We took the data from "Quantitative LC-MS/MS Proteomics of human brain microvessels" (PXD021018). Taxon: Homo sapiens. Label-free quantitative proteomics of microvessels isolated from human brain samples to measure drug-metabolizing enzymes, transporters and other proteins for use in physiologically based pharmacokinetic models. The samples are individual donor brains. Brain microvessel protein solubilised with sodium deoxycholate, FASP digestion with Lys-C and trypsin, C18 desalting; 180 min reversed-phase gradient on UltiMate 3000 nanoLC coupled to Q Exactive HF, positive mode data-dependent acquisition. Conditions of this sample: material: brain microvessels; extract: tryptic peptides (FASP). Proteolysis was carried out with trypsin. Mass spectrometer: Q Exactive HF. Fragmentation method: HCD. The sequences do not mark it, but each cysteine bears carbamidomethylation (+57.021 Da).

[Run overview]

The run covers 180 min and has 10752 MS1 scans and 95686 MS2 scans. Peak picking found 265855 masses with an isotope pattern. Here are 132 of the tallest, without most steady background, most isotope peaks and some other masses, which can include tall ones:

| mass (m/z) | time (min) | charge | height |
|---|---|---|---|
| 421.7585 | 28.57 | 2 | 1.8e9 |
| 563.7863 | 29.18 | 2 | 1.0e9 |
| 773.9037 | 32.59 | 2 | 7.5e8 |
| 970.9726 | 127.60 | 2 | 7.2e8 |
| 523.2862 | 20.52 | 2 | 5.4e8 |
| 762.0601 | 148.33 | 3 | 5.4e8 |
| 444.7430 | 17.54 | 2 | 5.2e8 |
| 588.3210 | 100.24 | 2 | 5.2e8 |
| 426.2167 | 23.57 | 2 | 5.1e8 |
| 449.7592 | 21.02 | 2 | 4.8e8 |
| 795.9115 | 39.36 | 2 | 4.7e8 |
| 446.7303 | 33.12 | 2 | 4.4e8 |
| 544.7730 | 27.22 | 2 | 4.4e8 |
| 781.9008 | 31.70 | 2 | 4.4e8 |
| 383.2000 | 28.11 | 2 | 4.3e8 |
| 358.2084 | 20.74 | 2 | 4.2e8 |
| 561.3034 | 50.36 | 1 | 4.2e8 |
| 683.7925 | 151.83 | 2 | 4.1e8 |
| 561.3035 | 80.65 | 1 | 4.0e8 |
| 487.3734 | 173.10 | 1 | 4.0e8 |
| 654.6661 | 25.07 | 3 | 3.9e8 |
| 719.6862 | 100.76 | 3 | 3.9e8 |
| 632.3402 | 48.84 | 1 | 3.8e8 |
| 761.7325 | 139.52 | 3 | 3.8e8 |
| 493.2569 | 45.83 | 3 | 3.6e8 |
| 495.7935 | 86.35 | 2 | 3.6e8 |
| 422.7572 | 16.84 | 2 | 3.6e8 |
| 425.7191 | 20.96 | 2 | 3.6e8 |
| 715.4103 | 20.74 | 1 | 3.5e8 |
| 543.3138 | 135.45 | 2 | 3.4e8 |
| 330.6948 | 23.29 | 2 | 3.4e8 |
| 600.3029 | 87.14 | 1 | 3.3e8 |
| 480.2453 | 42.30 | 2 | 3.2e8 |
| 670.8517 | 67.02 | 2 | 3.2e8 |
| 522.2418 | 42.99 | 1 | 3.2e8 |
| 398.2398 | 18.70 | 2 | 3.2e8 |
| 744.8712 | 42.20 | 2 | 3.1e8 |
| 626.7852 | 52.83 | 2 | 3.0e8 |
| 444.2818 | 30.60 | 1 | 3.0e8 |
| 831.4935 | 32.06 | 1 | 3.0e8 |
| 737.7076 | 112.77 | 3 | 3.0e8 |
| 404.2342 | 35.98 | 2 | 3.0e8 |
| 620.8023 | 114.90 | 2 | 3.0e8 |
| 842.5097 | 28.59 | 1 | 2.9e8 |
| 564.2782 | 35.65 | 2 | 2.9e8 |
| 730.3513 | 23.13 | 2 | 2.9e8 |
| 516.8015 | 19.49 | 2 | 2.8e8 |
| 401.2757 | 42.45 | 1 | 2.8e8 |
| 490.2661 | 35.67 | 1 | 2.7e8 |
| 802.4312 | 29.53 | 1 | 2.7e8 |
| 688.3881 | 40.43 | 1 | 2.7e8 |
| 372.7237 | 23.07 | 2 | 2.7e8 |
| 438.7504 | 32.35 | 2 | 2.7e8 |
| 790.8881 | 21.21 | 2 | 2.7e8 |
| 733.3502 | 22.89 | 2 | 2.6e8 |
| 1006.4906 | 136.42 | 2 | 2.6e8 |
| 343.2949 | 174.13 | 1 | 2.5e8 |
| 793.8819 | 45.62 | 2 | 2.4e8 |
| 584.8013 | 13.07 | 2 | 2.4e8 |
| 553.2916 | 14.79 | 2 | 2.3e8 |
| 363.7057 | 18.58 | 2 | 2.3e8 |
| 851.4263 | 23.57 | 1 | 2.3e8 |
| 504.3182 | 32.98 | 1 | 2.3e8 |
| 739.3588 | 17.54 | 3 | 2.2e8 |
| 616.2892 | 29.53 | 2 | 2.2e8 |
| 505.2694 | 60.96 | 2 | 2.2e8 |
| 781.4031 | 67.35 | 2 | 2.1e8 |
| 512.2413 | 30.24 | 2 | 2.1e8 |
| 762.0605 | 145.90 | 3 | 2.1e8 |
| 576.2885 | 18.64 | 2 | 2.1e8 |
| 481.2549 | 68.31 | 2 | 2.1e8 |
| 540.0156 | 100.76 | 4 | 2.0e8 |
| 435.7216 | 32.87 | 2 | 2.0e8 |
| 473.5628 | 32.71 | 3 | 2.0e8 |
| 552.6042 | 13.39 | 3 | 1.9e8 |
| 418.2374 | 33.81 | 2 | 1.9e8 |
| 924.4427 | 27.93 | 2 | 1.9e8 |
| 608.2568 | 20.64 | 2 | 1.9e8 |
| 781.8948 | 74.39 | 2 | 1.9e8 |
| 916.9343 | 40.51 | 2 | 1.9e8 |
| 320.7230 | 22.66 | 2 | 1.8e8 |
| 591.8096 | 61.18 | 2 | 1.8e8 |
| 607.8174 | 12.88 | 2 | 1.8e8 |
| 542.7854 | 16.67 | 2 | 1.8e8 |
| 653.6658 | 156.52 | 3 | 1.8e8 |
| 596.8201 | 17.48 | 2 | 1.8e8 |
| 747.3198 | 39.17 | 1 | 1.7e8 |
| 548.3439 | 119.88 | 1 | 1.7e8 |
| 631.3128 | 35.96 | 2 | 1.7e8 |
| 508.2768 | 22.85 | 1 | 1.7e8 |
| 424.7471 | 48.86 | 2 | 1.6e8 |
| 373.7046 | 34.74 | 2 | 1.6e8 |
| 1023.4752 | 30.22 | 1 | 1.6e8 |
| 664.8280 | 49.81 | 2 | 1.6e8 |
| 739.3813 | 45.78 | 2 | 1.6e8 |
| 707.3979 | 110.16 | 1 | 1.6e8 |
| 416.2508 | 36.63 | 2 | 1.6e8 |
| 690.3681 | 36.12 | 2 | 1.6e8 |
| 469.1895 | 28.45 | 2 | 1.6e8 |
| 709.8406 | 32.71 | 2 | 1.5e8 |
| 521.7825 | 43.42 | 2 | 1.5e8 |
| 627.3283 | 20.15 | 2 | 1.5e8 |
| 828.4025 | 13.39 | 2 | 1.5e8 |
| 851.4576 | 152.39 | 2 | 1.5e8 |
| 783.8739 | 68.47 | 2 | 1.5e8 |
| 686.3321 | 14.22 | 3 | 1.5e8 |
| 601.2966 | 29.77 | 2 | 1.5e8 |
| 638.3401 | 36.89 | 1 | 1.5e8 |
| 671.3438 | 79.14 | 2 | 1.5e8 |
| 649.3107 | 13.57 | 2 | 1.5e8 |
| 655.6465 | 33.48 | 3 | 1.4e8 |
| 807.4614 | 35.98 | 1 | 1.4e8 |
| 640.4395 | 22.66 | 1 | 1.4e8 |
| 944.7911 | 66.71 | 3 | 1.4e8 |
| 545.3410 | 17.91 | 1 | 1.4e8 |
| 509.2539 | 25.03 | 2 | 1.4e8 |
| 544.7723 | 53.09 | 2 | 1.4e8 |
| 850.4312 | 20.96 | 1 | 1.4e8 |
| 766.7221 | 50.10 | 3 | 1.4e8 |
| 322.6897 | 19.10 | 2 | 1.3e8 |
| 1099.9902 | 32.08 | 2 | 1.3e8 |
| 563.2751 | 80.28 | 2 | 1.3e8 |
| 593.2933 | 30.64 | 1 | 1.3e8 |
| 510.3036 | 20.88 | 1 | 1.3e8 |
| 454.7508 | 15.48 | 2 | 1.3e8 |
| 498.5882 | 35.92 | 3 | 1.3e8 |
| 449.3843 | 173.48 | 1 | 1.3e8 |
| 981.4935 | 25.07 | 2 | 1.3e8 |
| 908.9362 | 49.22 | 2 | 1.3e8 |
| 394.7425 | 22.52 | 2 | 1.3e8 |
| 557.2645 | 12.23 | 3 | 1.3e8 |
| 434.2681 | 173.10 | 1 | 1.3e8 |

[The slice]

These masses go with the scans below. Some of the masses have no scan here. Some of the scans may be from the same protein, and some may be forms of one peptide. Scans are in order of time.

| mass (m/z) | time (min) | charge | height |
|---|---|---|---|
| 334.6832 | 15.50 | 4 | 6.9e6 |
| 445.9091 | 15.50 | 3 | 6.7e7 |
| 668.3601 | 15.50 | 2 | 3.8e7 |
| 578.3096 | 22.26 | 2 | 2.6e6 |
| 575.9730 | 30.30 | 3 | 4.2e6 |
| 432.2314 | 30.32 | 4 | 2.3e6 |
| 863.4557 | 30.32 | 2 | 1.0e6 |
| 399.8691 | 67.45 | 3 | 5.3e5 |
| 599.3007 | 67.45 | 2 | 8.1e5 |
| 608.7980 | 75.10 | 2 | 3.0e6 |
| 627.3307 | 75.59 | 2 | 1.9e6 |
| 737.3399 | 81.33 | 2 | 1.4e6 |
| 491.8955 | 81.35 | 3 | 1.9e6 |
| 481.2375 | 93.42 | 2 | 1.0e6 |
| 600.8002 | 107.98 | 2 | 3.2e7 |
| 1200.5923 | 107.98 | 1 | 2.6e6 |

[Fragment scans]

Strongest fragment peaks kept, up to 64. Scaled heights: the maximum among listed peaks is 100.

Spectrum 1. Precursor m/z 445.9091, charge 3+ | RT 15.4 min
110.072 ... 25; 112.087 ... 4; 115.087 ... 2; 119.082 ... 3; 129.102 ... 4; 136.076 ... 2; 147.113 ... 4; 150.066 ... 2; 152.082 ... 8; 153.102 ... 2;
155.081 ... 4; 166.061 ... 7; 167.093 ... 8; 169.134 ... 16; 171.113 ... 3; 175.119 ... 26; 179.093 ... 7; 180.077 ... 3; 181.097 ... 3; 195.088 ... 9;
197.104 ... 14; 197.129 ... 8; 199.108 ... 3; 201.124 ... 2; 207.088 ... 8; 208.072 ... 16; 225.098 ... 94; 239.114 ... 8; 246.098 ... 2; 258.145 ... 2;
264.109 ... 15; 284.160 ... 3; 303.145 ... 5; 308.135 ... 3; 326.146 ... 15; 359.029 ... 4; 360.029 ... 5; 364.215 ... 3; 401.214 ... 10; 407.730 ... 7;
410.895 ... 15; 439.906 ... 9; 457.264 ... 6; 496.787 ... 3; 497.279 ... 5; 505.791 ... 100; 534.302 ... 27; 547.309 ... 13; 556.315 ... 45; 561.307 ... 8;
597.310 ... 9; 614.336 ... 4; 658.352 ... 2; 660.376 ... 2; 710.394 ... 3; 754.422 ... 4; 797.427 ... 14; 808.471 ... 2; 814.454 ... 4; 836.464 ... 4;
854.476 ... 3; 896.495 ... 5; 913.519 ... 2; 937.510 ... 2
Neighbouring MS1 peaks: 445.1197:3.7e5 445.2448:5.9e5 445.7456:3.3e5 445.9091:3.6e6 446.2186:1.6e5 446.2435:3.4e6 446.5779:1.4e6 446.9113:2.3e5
Assignments:
175.119,y1 +R
401.214,y3 +PE
614.336,y5 +GR
364.215,y6++ +L
814.454,y7 +S
407.730,y7++
913.519,y8 +V
457.264,y8++
505.791,y9++ +P
556.315,y10++ +T
225.098,b2 +SH
326.146,b3 +T
597.310,y5-NH3
710.394,y6-NH3
797.427,y7-NH3
896.495,y8-NH3
496.787,y9-H2O++
497.279,y9-NH3++
547.309,y10-H2O++
207.088,b2-H2O
308.135,b3-H2O
197.104,a2
439.906,precursor-H2O+++
169.134,int PV-CO
171.113,int LG
181.097,int TP-H2O
197.129,int PV
199.108,int TP
201.124,int SL
239.114,int HT
258.145,int SLG
284.160,int PVS
110.072,immonium H
112.087,immonium R-NH3
Suggested sequence: SHTPVSLGRPER, firm, 99%
Source protein: Tubulointerstitial nephritis antigen-like (TINAGL1, Q9GZM7)

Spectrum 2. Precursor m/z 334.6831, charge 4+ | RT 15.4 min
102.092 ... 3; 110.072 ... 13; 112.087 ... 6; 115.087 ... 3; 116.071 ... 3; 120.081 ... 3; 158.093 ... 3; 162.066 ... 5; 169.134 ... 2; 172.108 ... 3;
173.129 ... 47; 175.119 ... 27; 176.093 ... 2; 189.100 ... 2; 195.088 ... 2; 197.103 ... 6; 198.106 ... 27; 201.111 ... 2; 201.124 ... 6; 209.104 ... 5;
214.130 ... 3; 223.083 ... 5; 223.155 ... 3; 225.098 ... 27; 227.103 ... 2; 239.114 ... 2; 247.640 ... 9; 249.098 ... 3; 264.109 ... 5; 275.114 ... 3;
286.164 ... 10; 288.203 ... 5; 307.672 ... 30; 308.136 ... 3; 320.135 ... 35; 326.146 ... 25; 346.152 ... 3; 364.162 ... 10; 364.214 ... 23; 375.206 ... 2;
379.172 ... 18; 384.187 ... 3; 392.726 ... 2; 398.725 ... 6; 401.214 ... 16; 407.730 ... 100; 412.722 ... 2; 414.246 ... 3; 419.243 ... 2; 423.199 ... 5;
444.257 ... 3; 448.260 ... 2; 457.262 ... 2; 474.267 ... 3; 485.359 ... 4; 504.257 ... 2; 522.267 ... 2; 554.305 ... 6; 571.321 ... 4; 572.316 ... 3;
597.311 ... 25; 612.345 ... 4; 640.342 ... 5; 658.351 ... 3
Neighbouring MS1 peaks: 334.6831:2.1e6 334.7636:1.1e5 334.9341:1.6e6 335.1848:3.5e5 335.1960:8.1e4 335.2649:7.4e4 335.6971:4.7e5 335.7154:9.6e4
The same neutral mass as scan 1, at another charge and at about the same time. Recurring here: that scan's b2, b3, y1, y3, y6++, y7++ and y8++.
Assignments:
175.119,y1 +R
401.214,y3 +PE
201.111,y3++
307.672,y5++ +GR
364.214,y6++ +L
407.730,y7++ +S
457.262,y8++ +V
225.098,b2 +SH
326.146,b3 +T
423.199,b4 +P
522.267,b5 +V
158.093,y1-NH3
384.187,y3-NH3
597.311,y5-NH3
398.725,y7-H2O++
448.260,y8-H2O++
308.136,b3-H2O
504.257,b5-H2O
197.103,a2
173.129,int SL-CO
201.124,int SL
214.130,int GR
227.103,int PE
239.114,int HT
414.246,int SLGR
110.072,immonium H
112.087,immonium R-NH3
Suggested sequence: SHTPVSLGRPER, firm, 99%
Source protein: Tubulointerstitial nephritis antigen-like (TINAGL1, Q9GZM7)

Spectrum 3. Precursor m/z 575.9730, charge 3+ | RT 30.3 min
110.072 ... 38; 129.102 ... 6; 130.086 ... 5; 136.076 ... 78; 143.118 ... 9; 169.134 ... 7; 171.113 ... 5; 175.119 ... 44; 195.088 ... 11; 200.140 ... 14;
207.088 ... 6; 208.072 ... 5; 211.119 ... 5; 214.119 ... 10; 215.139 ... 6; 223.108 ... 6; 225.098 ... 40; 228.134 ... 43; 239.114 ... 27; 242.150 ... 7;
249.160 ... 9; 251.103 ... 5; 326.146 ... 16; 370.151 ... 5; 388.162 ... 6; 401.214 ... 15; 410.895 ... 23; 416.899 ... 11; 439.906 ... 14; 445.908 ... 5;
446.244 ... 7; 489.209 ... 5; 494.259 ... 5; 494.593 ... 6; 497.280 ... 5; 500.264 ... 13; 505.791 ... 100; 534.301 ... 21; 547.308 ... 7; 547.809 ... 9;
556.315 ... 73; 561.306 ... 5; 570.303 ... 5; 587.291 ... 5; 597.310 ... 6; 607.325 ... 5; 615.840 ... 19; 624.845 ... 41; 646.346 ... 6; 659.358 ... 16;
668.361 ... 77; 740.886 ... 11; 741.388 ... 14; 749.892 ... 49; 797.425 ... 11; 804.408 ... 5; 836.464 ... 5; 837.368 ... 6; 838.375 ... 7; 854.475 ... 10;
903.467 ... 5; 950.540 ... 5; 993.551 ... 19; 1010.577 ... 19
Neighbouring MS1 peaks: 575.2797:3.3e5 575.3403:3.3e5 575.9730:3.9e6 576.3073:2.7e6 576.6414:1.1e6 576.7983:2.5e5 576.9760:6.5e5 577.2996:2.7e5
Against scan 1, the neutral mass is about 390.19 Da heavier. Recurring here: that scan's y1, y3, y9++ and y10++.
Assignments:
175.119,y1 +R
401.214,y3 +PE
1010.577,y9
505.791,y9++
556.315,y10++ +T
624.845,y11++ +H
668.361,y12++ +S
749.892,y13++ +Y
500.264,y13+++
228.134,b3 +GGI
597.310,y5-NH3
797.425,y7-NH3
993.551,y9-NH3
497.280,y9-NH3++
547.308,y10-H2O++
615.840,y11-H2O++
659.358,y12-H2O++
740.886,y13-H2O++
200.140,a3
570.303,precursor-NH3+++
143.118,int GI-CO
171.113,int GI
207.088,int SH-H2O
211.119,int HT-CO
223.108,int YS-CO
225.098,int SH
239.114,int HT
251.103,int YS
326.146,int SHT
370.151,int YSH-H2O
388.162,int YSH
489.209,int YSHT
110.072,immonium H
136.076,immonium Y
547.809,y10-H2O++ iso1
741.388,y13-H2O++ iso1
Suggested sequence: GGIYSHTPVSLGRPER, good, 90%
Source protein: Tubulointerstitial nephritis antigen-like (TINAGL1, Q9GZM7)

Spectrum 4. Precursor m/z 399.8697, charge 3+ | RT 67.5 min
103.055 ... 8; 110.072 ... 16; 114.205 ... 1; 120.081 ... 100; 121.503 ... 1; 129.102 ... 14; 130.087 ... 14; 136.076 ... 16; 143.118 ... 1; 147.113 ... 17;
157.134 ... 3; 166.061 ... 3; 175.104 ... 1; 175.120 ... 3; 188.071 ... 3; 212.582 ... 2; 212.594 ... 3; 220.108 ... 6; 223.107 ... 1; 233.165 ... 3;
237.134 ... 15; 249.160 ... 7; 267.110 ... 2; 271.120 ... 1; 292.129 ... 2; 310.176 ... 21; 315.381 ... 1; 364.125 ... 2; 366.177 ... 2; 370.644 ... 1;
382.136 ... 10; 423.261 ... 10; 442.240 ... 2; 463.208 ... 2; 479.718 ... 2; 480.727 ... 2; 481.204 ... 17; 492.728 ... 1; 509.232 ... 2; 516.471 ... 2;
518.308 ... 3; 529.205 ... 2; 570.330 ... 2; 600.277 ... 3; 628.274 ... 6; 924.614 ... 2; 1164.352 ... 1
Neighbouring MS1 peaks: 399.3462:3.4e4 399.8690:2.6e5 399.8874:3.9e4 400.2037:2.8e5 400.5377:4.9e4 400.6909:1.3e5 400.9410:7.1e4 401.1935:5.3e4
Assignments:
147.113,y1 +K
310.176,y2 +Y
423.261,y3 +L
570.330,y4 +F
237.134,b2 +VH
366.177,b3 +E
481.204,b4 +D
628.274,b5 +F
129.102,y1-H2O
130.087,y1-NH3
600.277,a5
267.110,int HE
364.125,int HED-H2O
382.136,int HED
529.205,int HEDF
110.072,immonium H
120.081,immonium F
136.076,immonium Y
Suggested sequence: VHEDFFLYK, firm, 99%
Source protein: Tubulointerstitial nephritis antigen-like (TINAGL1, Q9GZM7)

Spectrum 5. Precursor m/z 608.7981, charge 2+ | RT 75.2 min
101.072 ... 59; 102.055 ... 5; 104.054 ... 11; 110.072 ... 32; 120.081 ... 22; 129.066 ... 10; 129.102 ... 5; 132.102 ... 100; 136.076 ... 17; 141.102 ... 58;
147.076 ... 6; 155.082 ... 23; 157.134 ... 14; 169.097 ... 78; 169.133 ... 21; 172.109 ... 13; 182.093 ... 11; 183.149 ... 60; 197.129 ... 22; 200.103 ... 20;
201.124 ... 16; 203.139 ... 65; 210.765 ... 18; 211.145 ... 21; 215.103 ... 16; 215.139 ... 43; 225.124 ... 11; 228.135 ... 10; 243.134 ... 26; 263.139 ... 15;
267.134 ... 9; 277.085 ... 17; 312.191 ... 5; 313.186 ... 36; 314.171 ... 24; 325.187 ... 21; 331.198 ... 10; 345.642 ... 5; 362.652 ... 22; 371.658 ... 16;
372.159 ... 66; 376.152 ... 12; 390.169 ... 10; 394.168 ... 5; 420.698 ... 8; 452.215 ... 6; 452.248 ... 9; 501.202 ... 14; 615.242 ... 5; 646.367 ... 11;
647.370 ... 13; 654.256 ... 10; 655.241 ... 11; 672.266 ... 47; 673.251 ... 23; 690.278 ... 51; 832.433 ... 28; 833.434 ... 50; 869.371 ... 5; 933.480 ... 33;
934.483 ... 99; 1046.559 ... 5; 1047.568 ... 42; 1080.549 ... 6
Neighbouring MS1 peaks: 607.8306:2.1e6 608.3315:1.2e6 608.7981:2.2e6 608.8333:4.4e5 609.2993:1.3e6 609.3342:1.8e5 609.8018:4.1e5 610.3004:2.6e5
Assignments:
132.102,y1 +L
203.139,y2 +A
331.198,y3 +Q
243.134,b2 +EL
390.169,b3 +M[+15.9949]
690.278,b6 +ENG
313.186,y3-H2O
314.171,y3-NH3
225.124,b2-H2O
372.159,b3-H2O
501.202,b4-H2O
615.242,b5-H2O
672.266,b6-H2O
673.251,b6-NH3
869.371,b8-NH3
102.055,a1
215.139,a2
325.187,int PVQ
101.072,immonium Q
104.054,immonium M
Suggested sequence: ELM[+15.9949]ENGPVQAL, firm, 99%
Source protein: Tubulointerstitial nephritis antigen-like (TINAGL1, Q9GZM7)

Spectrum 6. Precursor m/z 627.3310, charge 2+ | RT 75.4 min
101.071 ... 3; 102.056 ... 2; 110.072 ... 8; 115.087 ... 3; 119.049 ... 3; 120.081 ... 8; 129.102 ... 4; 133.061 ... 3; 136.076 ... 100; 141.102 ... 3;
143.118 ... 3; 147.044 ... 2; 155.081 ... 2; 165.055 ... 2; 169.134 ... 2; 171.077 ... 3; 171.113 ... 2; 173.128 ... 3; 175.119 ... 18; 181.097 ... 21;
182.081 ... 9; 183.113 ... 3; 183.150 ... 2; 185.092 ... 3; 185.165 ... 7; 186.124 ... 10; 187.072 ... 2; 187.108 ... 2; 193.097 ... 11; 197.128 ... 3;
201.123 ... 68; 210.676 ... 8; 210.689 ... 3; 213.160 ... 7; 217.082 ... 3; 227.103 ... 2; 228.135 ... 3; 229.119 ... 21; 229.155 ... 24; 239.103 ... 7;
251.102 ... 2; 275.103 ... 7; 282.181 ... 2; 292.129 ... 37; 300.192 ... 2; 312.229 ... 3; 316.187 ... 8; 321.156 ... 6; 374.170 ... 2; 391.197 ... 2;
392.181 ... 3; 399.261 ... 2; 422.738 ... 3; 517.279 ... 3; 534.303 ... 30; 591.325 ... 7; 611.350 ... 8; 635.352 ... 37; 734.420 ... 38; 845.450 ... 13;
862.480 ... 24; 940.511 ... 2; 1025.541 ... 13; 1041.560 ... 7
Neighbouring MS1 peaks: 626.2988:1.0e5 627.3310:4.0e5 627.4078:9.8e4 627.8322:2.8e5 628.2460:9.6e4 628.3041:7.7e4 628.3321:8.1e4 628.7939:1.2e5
Assignments:
175.119,y1 +R
534.303,y4 +PVY
635.352,y5 +T
734.420,y6 +V
862.480,y7 +Q
1025.541,y8 +Y
229.119,b2 +DI
392.181,b3 +Y
321.156,y2-NH3
517.279,y4-NH3
845.450,y7-NH3
422.738,y7-H2O++
374.170,b3-H2O
201.123,a2
169.134,int PV-CO
197.128,int PV
228.135,int QV
292.129,int YQ
391.197,int YQV
101.071,immonium Q
136.076,immonium Y
Suggested sequence: DIYQVTPVYR, firm, 99%
Source protein: Tubulointerstitial nephritis antigen-like (TINAGL1, Q9GZM7)

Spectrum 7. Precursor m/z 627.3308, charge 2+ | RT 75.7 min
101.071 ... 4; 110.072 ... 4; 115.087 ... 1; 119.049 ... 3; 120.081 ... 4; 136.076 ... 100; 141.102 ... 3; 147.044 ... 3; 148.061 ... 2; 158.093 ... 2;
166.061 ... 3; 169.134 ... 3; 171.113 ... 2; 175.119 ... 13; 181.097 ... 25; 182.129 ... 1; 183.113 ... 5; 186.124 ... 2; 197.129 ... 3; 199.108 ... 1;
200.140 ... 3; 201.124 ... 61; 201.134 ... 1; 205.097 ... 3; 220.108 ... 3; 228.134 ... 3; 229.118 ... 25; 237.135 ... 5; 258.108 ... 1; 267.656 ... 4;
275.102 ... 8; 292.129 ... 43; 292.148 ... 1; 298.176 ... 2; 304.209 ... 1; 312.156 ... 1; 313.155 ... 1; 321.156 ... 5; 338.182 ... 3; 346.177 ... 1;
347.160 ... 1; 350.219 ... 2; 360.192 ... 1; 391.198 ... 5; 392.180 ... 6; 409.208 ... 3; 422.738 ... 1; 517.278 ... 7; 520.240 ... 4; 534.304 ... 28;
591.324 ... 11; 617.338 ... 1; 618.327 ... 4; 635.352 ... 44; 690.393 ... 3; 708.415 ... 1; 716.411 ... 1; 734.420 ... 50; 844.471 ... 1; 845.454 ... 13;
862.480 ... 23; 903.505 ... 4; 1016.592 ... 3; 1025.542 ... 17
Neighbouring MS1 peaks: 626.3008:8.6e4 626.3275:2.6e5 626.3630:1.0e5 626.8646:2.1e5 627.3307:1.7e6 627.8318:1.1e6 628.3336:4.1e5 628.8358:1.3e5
Same precursor as scan 6 and at about the same time. Recurring here: that scan's b2, b3, y1, y4, y5, y6, y7 and y8.
Assignments:
175.119,y1 +R
338.182,y2 +Y
534.304,y4 +PV
635.352,y5 +T
734.420,y6 +V
862.480,y7 +Q
1025.542,y8 +Y
229.118,b2 +DI
392.180,b3 +Y
520.240,b4 +Q
158.093,y1-NH3
321.156,y2-NH3
517.278,y4-NH3
617.338,y5-H2O
716.411,y6-H2O
844.471,y7-H2O
845.454,y7-NH3
422.738,y7-H2O++
201.124,a2
618.327,precursor-H2O++
169.134,int PV-CO
171.113,int TP-CO
181.097,int TP-H2O
197.129,int PV
199.108,int TP
200.140,int QV-CO
228.134,int QV
292.129,int YQ
298.176,int VTP
360.192,int PVY
391.198,int YQV
101.071,immonium Q
136.076,immonium Y
Suggested sequence: DIYQVTPVYR, firm, 99%
Source protein: Tubulointerstitial nephritis antigen-like (TINAGL1, Q9GZM7)

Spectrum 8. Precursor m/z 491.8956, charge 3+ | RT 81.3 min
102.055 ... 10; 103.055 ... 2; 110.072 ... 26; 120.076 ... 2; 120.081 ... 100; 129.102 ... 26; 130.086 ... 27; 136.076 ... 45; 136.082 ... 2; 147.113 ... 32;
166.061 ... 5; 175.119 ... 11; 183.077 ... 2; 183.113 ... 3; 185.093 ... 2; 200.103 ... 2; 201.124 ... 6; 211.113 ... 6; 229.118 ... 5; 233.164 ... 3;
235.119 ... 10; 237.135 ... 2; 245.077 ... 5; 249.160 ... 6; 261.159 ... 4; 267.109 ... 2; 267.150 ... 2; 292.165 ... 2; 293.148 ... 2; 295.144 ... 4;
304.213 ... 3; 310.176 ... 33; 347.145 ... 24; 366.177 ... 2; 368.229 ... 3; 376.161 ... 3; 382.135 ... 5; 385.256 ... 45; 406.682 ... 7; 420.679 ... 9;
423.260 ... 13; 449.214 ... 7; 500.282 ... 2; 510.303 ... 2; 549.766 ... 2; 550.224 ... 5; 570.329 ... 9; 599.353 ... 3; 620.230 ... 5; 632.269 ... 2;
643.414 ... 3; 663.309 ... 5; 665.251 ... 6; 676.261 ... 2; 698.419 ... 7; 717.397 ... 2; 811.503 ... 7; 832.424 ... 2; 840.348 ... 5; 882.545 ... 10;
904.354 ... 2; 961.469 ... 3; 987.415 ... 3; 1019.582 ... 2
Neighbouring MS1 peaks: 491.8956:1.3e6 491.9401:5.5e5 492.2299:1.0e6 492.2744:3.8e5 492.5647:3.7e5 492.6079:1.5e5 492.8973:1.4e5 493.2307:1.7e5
Relative to scan 4, the neutral mass is about 276.08 Da heavier. Recurring here: scan 4's y1, y2, y3 and y4. Moved by the same mass: that scan's b5 to 904.354 (b7 here).
Assignments:
147.113,y1 +K
310.176,y2 +Y
423.260,y3 +L
570.329,y4 +F
717.397,y5 +F
832.424,y6 +D
961.469,y7 +E
549.766,y8++ +H
904.354,b7
129.102,y1-H2O
130.086,y1-NH3
292.165,y2-H2O
293.148,y2-NH3
449.214,b4-CH4SO
840.348,b7-CH4SO
987.415,b8-CH4SO
201.124,int EV-CO
229.118,int EV
233.164,int FL-CO
237.135,int VH
245.077,int ED
261.159,int FL
267.109,int HE
267.150,int FF-CO
295.144,int FF
366.177,int EVH
382.135,int HED
102.055,immonium E
110.072,immonium H
120.081,immonium F
136.076,immonium Y
Suggested sequence: M[+15.9949]EVHEDFFLYK, firm, 99%
Source protein: Tubulointerstitial nephritis antigen-like (TINAGL1, Q9GZM7)

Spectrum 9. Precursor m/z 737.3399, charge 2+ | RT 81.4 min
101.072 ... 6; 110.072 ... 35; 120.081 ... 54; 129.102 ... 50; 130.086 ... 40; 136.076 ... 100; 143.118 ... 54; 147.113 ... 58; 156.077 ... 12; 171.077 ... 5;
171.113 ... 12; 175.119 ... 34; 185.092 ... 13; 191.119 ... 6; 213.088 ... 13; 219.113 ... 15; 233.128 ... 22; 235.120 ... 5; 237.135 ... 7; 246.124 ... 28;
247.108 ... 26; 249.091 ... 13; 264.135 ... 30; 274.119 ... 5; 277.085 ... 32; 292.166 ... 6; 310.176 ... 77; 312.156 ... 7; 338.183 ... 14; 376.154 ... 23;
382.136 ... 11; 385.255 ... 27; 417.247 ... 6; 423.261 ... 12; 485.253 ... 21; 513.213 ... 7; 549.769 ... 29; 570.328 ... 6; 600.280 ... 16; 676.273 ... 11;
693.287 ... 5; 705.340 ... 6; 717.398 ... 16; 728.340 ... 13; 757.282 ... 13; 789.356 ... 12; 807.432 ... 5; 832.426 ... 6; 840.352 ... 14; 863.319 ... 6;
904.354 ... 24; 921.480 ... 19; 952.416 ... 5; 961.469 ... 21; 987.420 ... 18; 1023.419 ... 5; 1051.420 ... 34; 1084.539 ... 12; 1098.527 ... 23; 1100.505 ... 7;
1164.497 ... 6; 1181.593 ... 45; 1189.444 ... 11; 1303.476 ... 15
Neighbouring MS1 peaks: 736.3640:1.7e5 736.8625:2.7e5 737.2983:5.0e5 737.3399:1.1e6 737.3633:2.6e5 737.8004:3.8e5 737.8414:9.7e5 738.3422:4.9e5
The same neutral mass as scan 8, in a different charge state and at about the same time. The peaks in common include that scan's y1, y2, y3, y4, y5, y6, y7 and y8++.
Assignments:
147.113,y1 +K
310.176,y2 +Y
423.261,y3 +L
570.328,y4 +F
717.398,y5 +F
832.426,y6 +D
961.469,y7 +E
1098.527,y8 +H
549.769,y8++
277.085,b2 +M[+15.9949]E
376.154,b3 +V
513.213,b4 +H
757.282,b6 +ED
904.354,b7 +F
1051.420,b8 +F
1164.497,b9 +L
129.102,y1-H2O
130.086,y1-NH3
292.166,y2-H2O
213.088,b2-CH4SO
312.156,b3-CH4SO
693.287,b6-CH4SO
840.352,b7-CH4SO
987.420,b8-CH4SO
1100.505,b9-CH4SO
249.091,a2
1023.419,a8
705.340,precursor-CH4SO++
728.340,precursor-H2O++
237.135,int VH
382.136,int HED
110.072,immonium H
120.081,immonium F
136.076,immonium Y
Suggested sequence: M[+15.9949]EVHEDFFLYK, firm, 99%
Source protein: Tubulointerstitial nephritis antigen-like (TINAGL1, Q9GZM7)

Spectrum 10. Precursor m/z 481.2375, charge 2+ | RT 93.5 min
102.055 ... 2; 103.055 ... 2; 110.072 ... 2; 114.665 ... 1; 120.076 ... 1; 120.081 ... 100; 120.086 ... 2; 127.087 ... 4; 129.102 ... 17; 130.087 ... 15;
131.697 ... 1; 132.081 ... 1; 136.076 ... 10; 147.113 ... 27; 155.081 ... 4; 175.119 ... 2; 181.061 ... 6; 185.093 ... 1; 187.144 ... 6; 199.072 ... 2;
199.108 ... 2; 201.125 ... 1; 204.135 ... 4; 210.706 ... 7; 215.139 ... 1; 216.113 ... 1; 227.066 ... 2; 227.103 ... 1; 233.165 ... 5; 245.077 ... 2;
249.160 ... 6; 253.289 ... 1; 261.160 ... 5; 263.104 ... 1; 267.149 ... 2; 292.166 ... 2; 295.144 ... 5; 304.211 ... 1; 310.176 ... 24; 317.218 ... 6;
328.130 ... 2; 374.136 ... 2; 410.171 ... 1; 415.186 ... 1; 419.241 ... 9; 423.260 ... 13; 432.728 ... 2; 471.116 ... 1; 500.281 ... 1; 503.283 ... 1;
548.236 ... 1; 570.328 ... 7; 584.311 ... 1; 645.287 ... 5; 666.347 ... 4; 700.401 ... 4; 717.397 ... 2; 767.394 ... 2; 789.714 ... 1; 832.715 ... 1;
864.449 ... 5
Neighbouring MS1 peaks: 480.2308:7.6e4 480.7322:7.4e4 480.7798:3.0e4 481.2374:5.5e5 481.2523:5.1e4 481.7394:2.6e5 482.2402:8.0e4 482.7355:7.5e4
Relative to scan 4, the neutral mass is about 236.13 Da lighter. Shared peaks include that scan's y1, y2, y3 and y4. Moved by the same mass: scan 4's b4 to 245.077 (b2 here).
Assignments:
147.113,y1 +K
310.176,y2 +Y
423.260,y3 +L
570.328,y4 +F
717.397,y5 +F
245.077,b2 +ED
129.102,y1-H2O
130.087,y1-NH3
292.166,y2-H2O
227.066,b2-H2O
374.136,b3-H2O
102.055,a1
233.165,int FL-CO
261.160,int FL
263.104,int DF
267.149,int FF-CO
295.144,int FF
410.171,int DFF
120.081,immonium F
136.076,immonium Y
Suggested sequence: EDFFLYK, firm, 99%
Source protein: Tubulointerstitial nephritis antigen-like (TINAGL1, Q9GZM7)

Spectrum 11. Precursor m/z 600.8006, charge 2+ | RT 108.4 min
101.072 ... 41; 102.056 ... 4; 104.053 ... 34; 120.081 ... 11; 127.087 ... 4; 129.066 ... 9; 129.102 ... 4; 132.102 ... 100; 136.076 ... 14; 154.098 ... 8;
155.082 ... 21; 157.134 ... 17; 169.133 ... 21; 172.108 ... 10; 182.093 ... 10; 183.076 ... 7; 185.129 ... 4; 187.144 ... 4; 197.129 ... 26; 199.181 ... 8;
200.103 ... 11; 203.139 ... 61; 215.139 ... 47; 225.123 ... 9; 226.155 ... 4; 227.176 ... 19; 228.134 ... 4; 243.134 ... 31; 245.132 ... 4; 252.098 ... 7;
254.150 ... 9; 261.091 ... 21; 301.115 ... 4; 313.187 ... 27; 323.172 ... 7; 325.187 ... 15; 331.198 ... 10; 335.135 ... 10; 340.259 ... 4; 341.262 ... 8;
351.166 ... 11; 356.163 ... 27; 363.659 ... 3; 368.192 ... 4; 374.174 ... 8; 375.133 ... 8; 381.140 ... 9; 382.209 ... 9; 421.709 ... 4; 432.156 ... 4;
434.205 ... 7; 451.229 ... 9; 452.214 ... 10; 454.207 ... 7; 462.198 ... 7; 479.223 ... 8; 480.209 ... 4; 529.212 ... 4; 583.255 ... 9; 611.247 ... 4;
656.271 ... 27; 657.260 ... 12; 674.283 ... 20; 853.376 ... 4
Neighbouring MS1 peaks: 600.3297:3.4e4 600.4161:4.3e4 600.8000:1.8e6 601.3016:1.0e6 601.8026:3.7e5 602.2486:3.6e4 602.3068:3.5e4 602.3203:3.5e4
Against scan 5, the neutral mass is about 15.99 Da lighter. Recurring here: that scan's b2, y1, y2 and y3. Moved by the same mass: that scan's b3 to 374.174, b6 to 674.283.
Assignments:
132.102,y1 +L
203.139,y2 +A
331.198,y3 +Q
243.134,b2 +EL
374.174,b3 +M
674.283,b6 +ENG
185.129,y2-H2O
313.187,y3-H2O
225.123,b2-H2O
356.163,b3-H2O
656.271,b6-H2O
657.260,b6-NH3
853.376,b8-NH3
102.056,a1
215.139,a2
127.087,int GP-CO
155.082,int GP
169.133,int PV-CO
172.108,int QA-CO
197.129,int PV
200.103,int QA
228.134,int VQ
245.132,int LM
254.150,int GPV
261.091,int ME
301.115,int ENG
325.187,int PVQ
368.192,int NGPV
375.133,int MEN
382.209,int GPVQ
432.156,int MENG
101.072,immonium Q
104.053,immonium M
Suggested sequence: ELMENGPVQAL, firm, 99%
Source protein: Tubulointerstitial nephritis antigen-like (TINAGL1, Q9GZM7)

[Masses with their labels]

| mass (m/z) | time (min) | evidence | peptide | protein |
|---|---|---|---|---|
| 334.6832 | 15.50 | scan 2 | SHTPVSLGRPER | TINAGL1 |
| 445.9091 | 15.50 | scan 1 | SHTPVSLGRPER | TINAGL1 |
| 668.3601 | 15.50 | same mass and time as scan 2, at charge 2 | SHTPVSLGRPER | TINAGL1 |
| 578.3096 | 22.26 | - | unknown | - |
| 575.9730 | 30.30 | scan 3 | GGIYSHTPVSLGRPER | TINAGL1 |
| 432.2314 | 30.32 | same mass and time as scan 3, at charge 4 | GGIYSHTPVSLGRPER | TINAGL1 |
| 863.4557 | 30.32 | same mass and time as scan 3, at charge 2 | GGIYSHTPVSLGRPER | TINAGL1 |
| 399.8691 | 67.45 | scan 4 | VHEDFFLYK | TINAGL1 |
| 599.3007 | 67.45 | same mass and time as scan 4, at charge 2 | VHEDFFLYK | TINAGL1 |
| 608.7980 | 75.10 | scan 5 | ELM[+15.9949]ENGPVQAL | TINAGL1 |
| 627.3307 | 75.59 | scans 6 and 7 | DIYQVTPVYR | TINAGL1 |
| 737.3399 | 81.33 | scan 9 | M[+15.9949]EVHEDFFLYK | TINAGL1 |
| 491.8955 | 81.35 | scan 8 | M[+15.9949]EVHEDFFLYK | TINAGL1 |
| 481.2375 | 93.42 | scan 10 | EDFFLYK | TINAGL1 |
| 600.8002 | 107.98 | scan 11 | ELMENGPVQAL | TINAGL1 |
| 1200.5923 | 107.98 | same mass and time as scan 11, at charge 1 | ELMENGPVQAL | TINAGL1 |

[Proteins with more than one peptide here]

- Scans 1, 2, 3, 4, 5, 6, 7, 8, 9, 10 and 11: 7 peptides of Tubulointerstitial nephritis antigen-like (TINAGL1, Q9GZM7). These scans cover residues 336-345 and 356-393 of its 467 residues.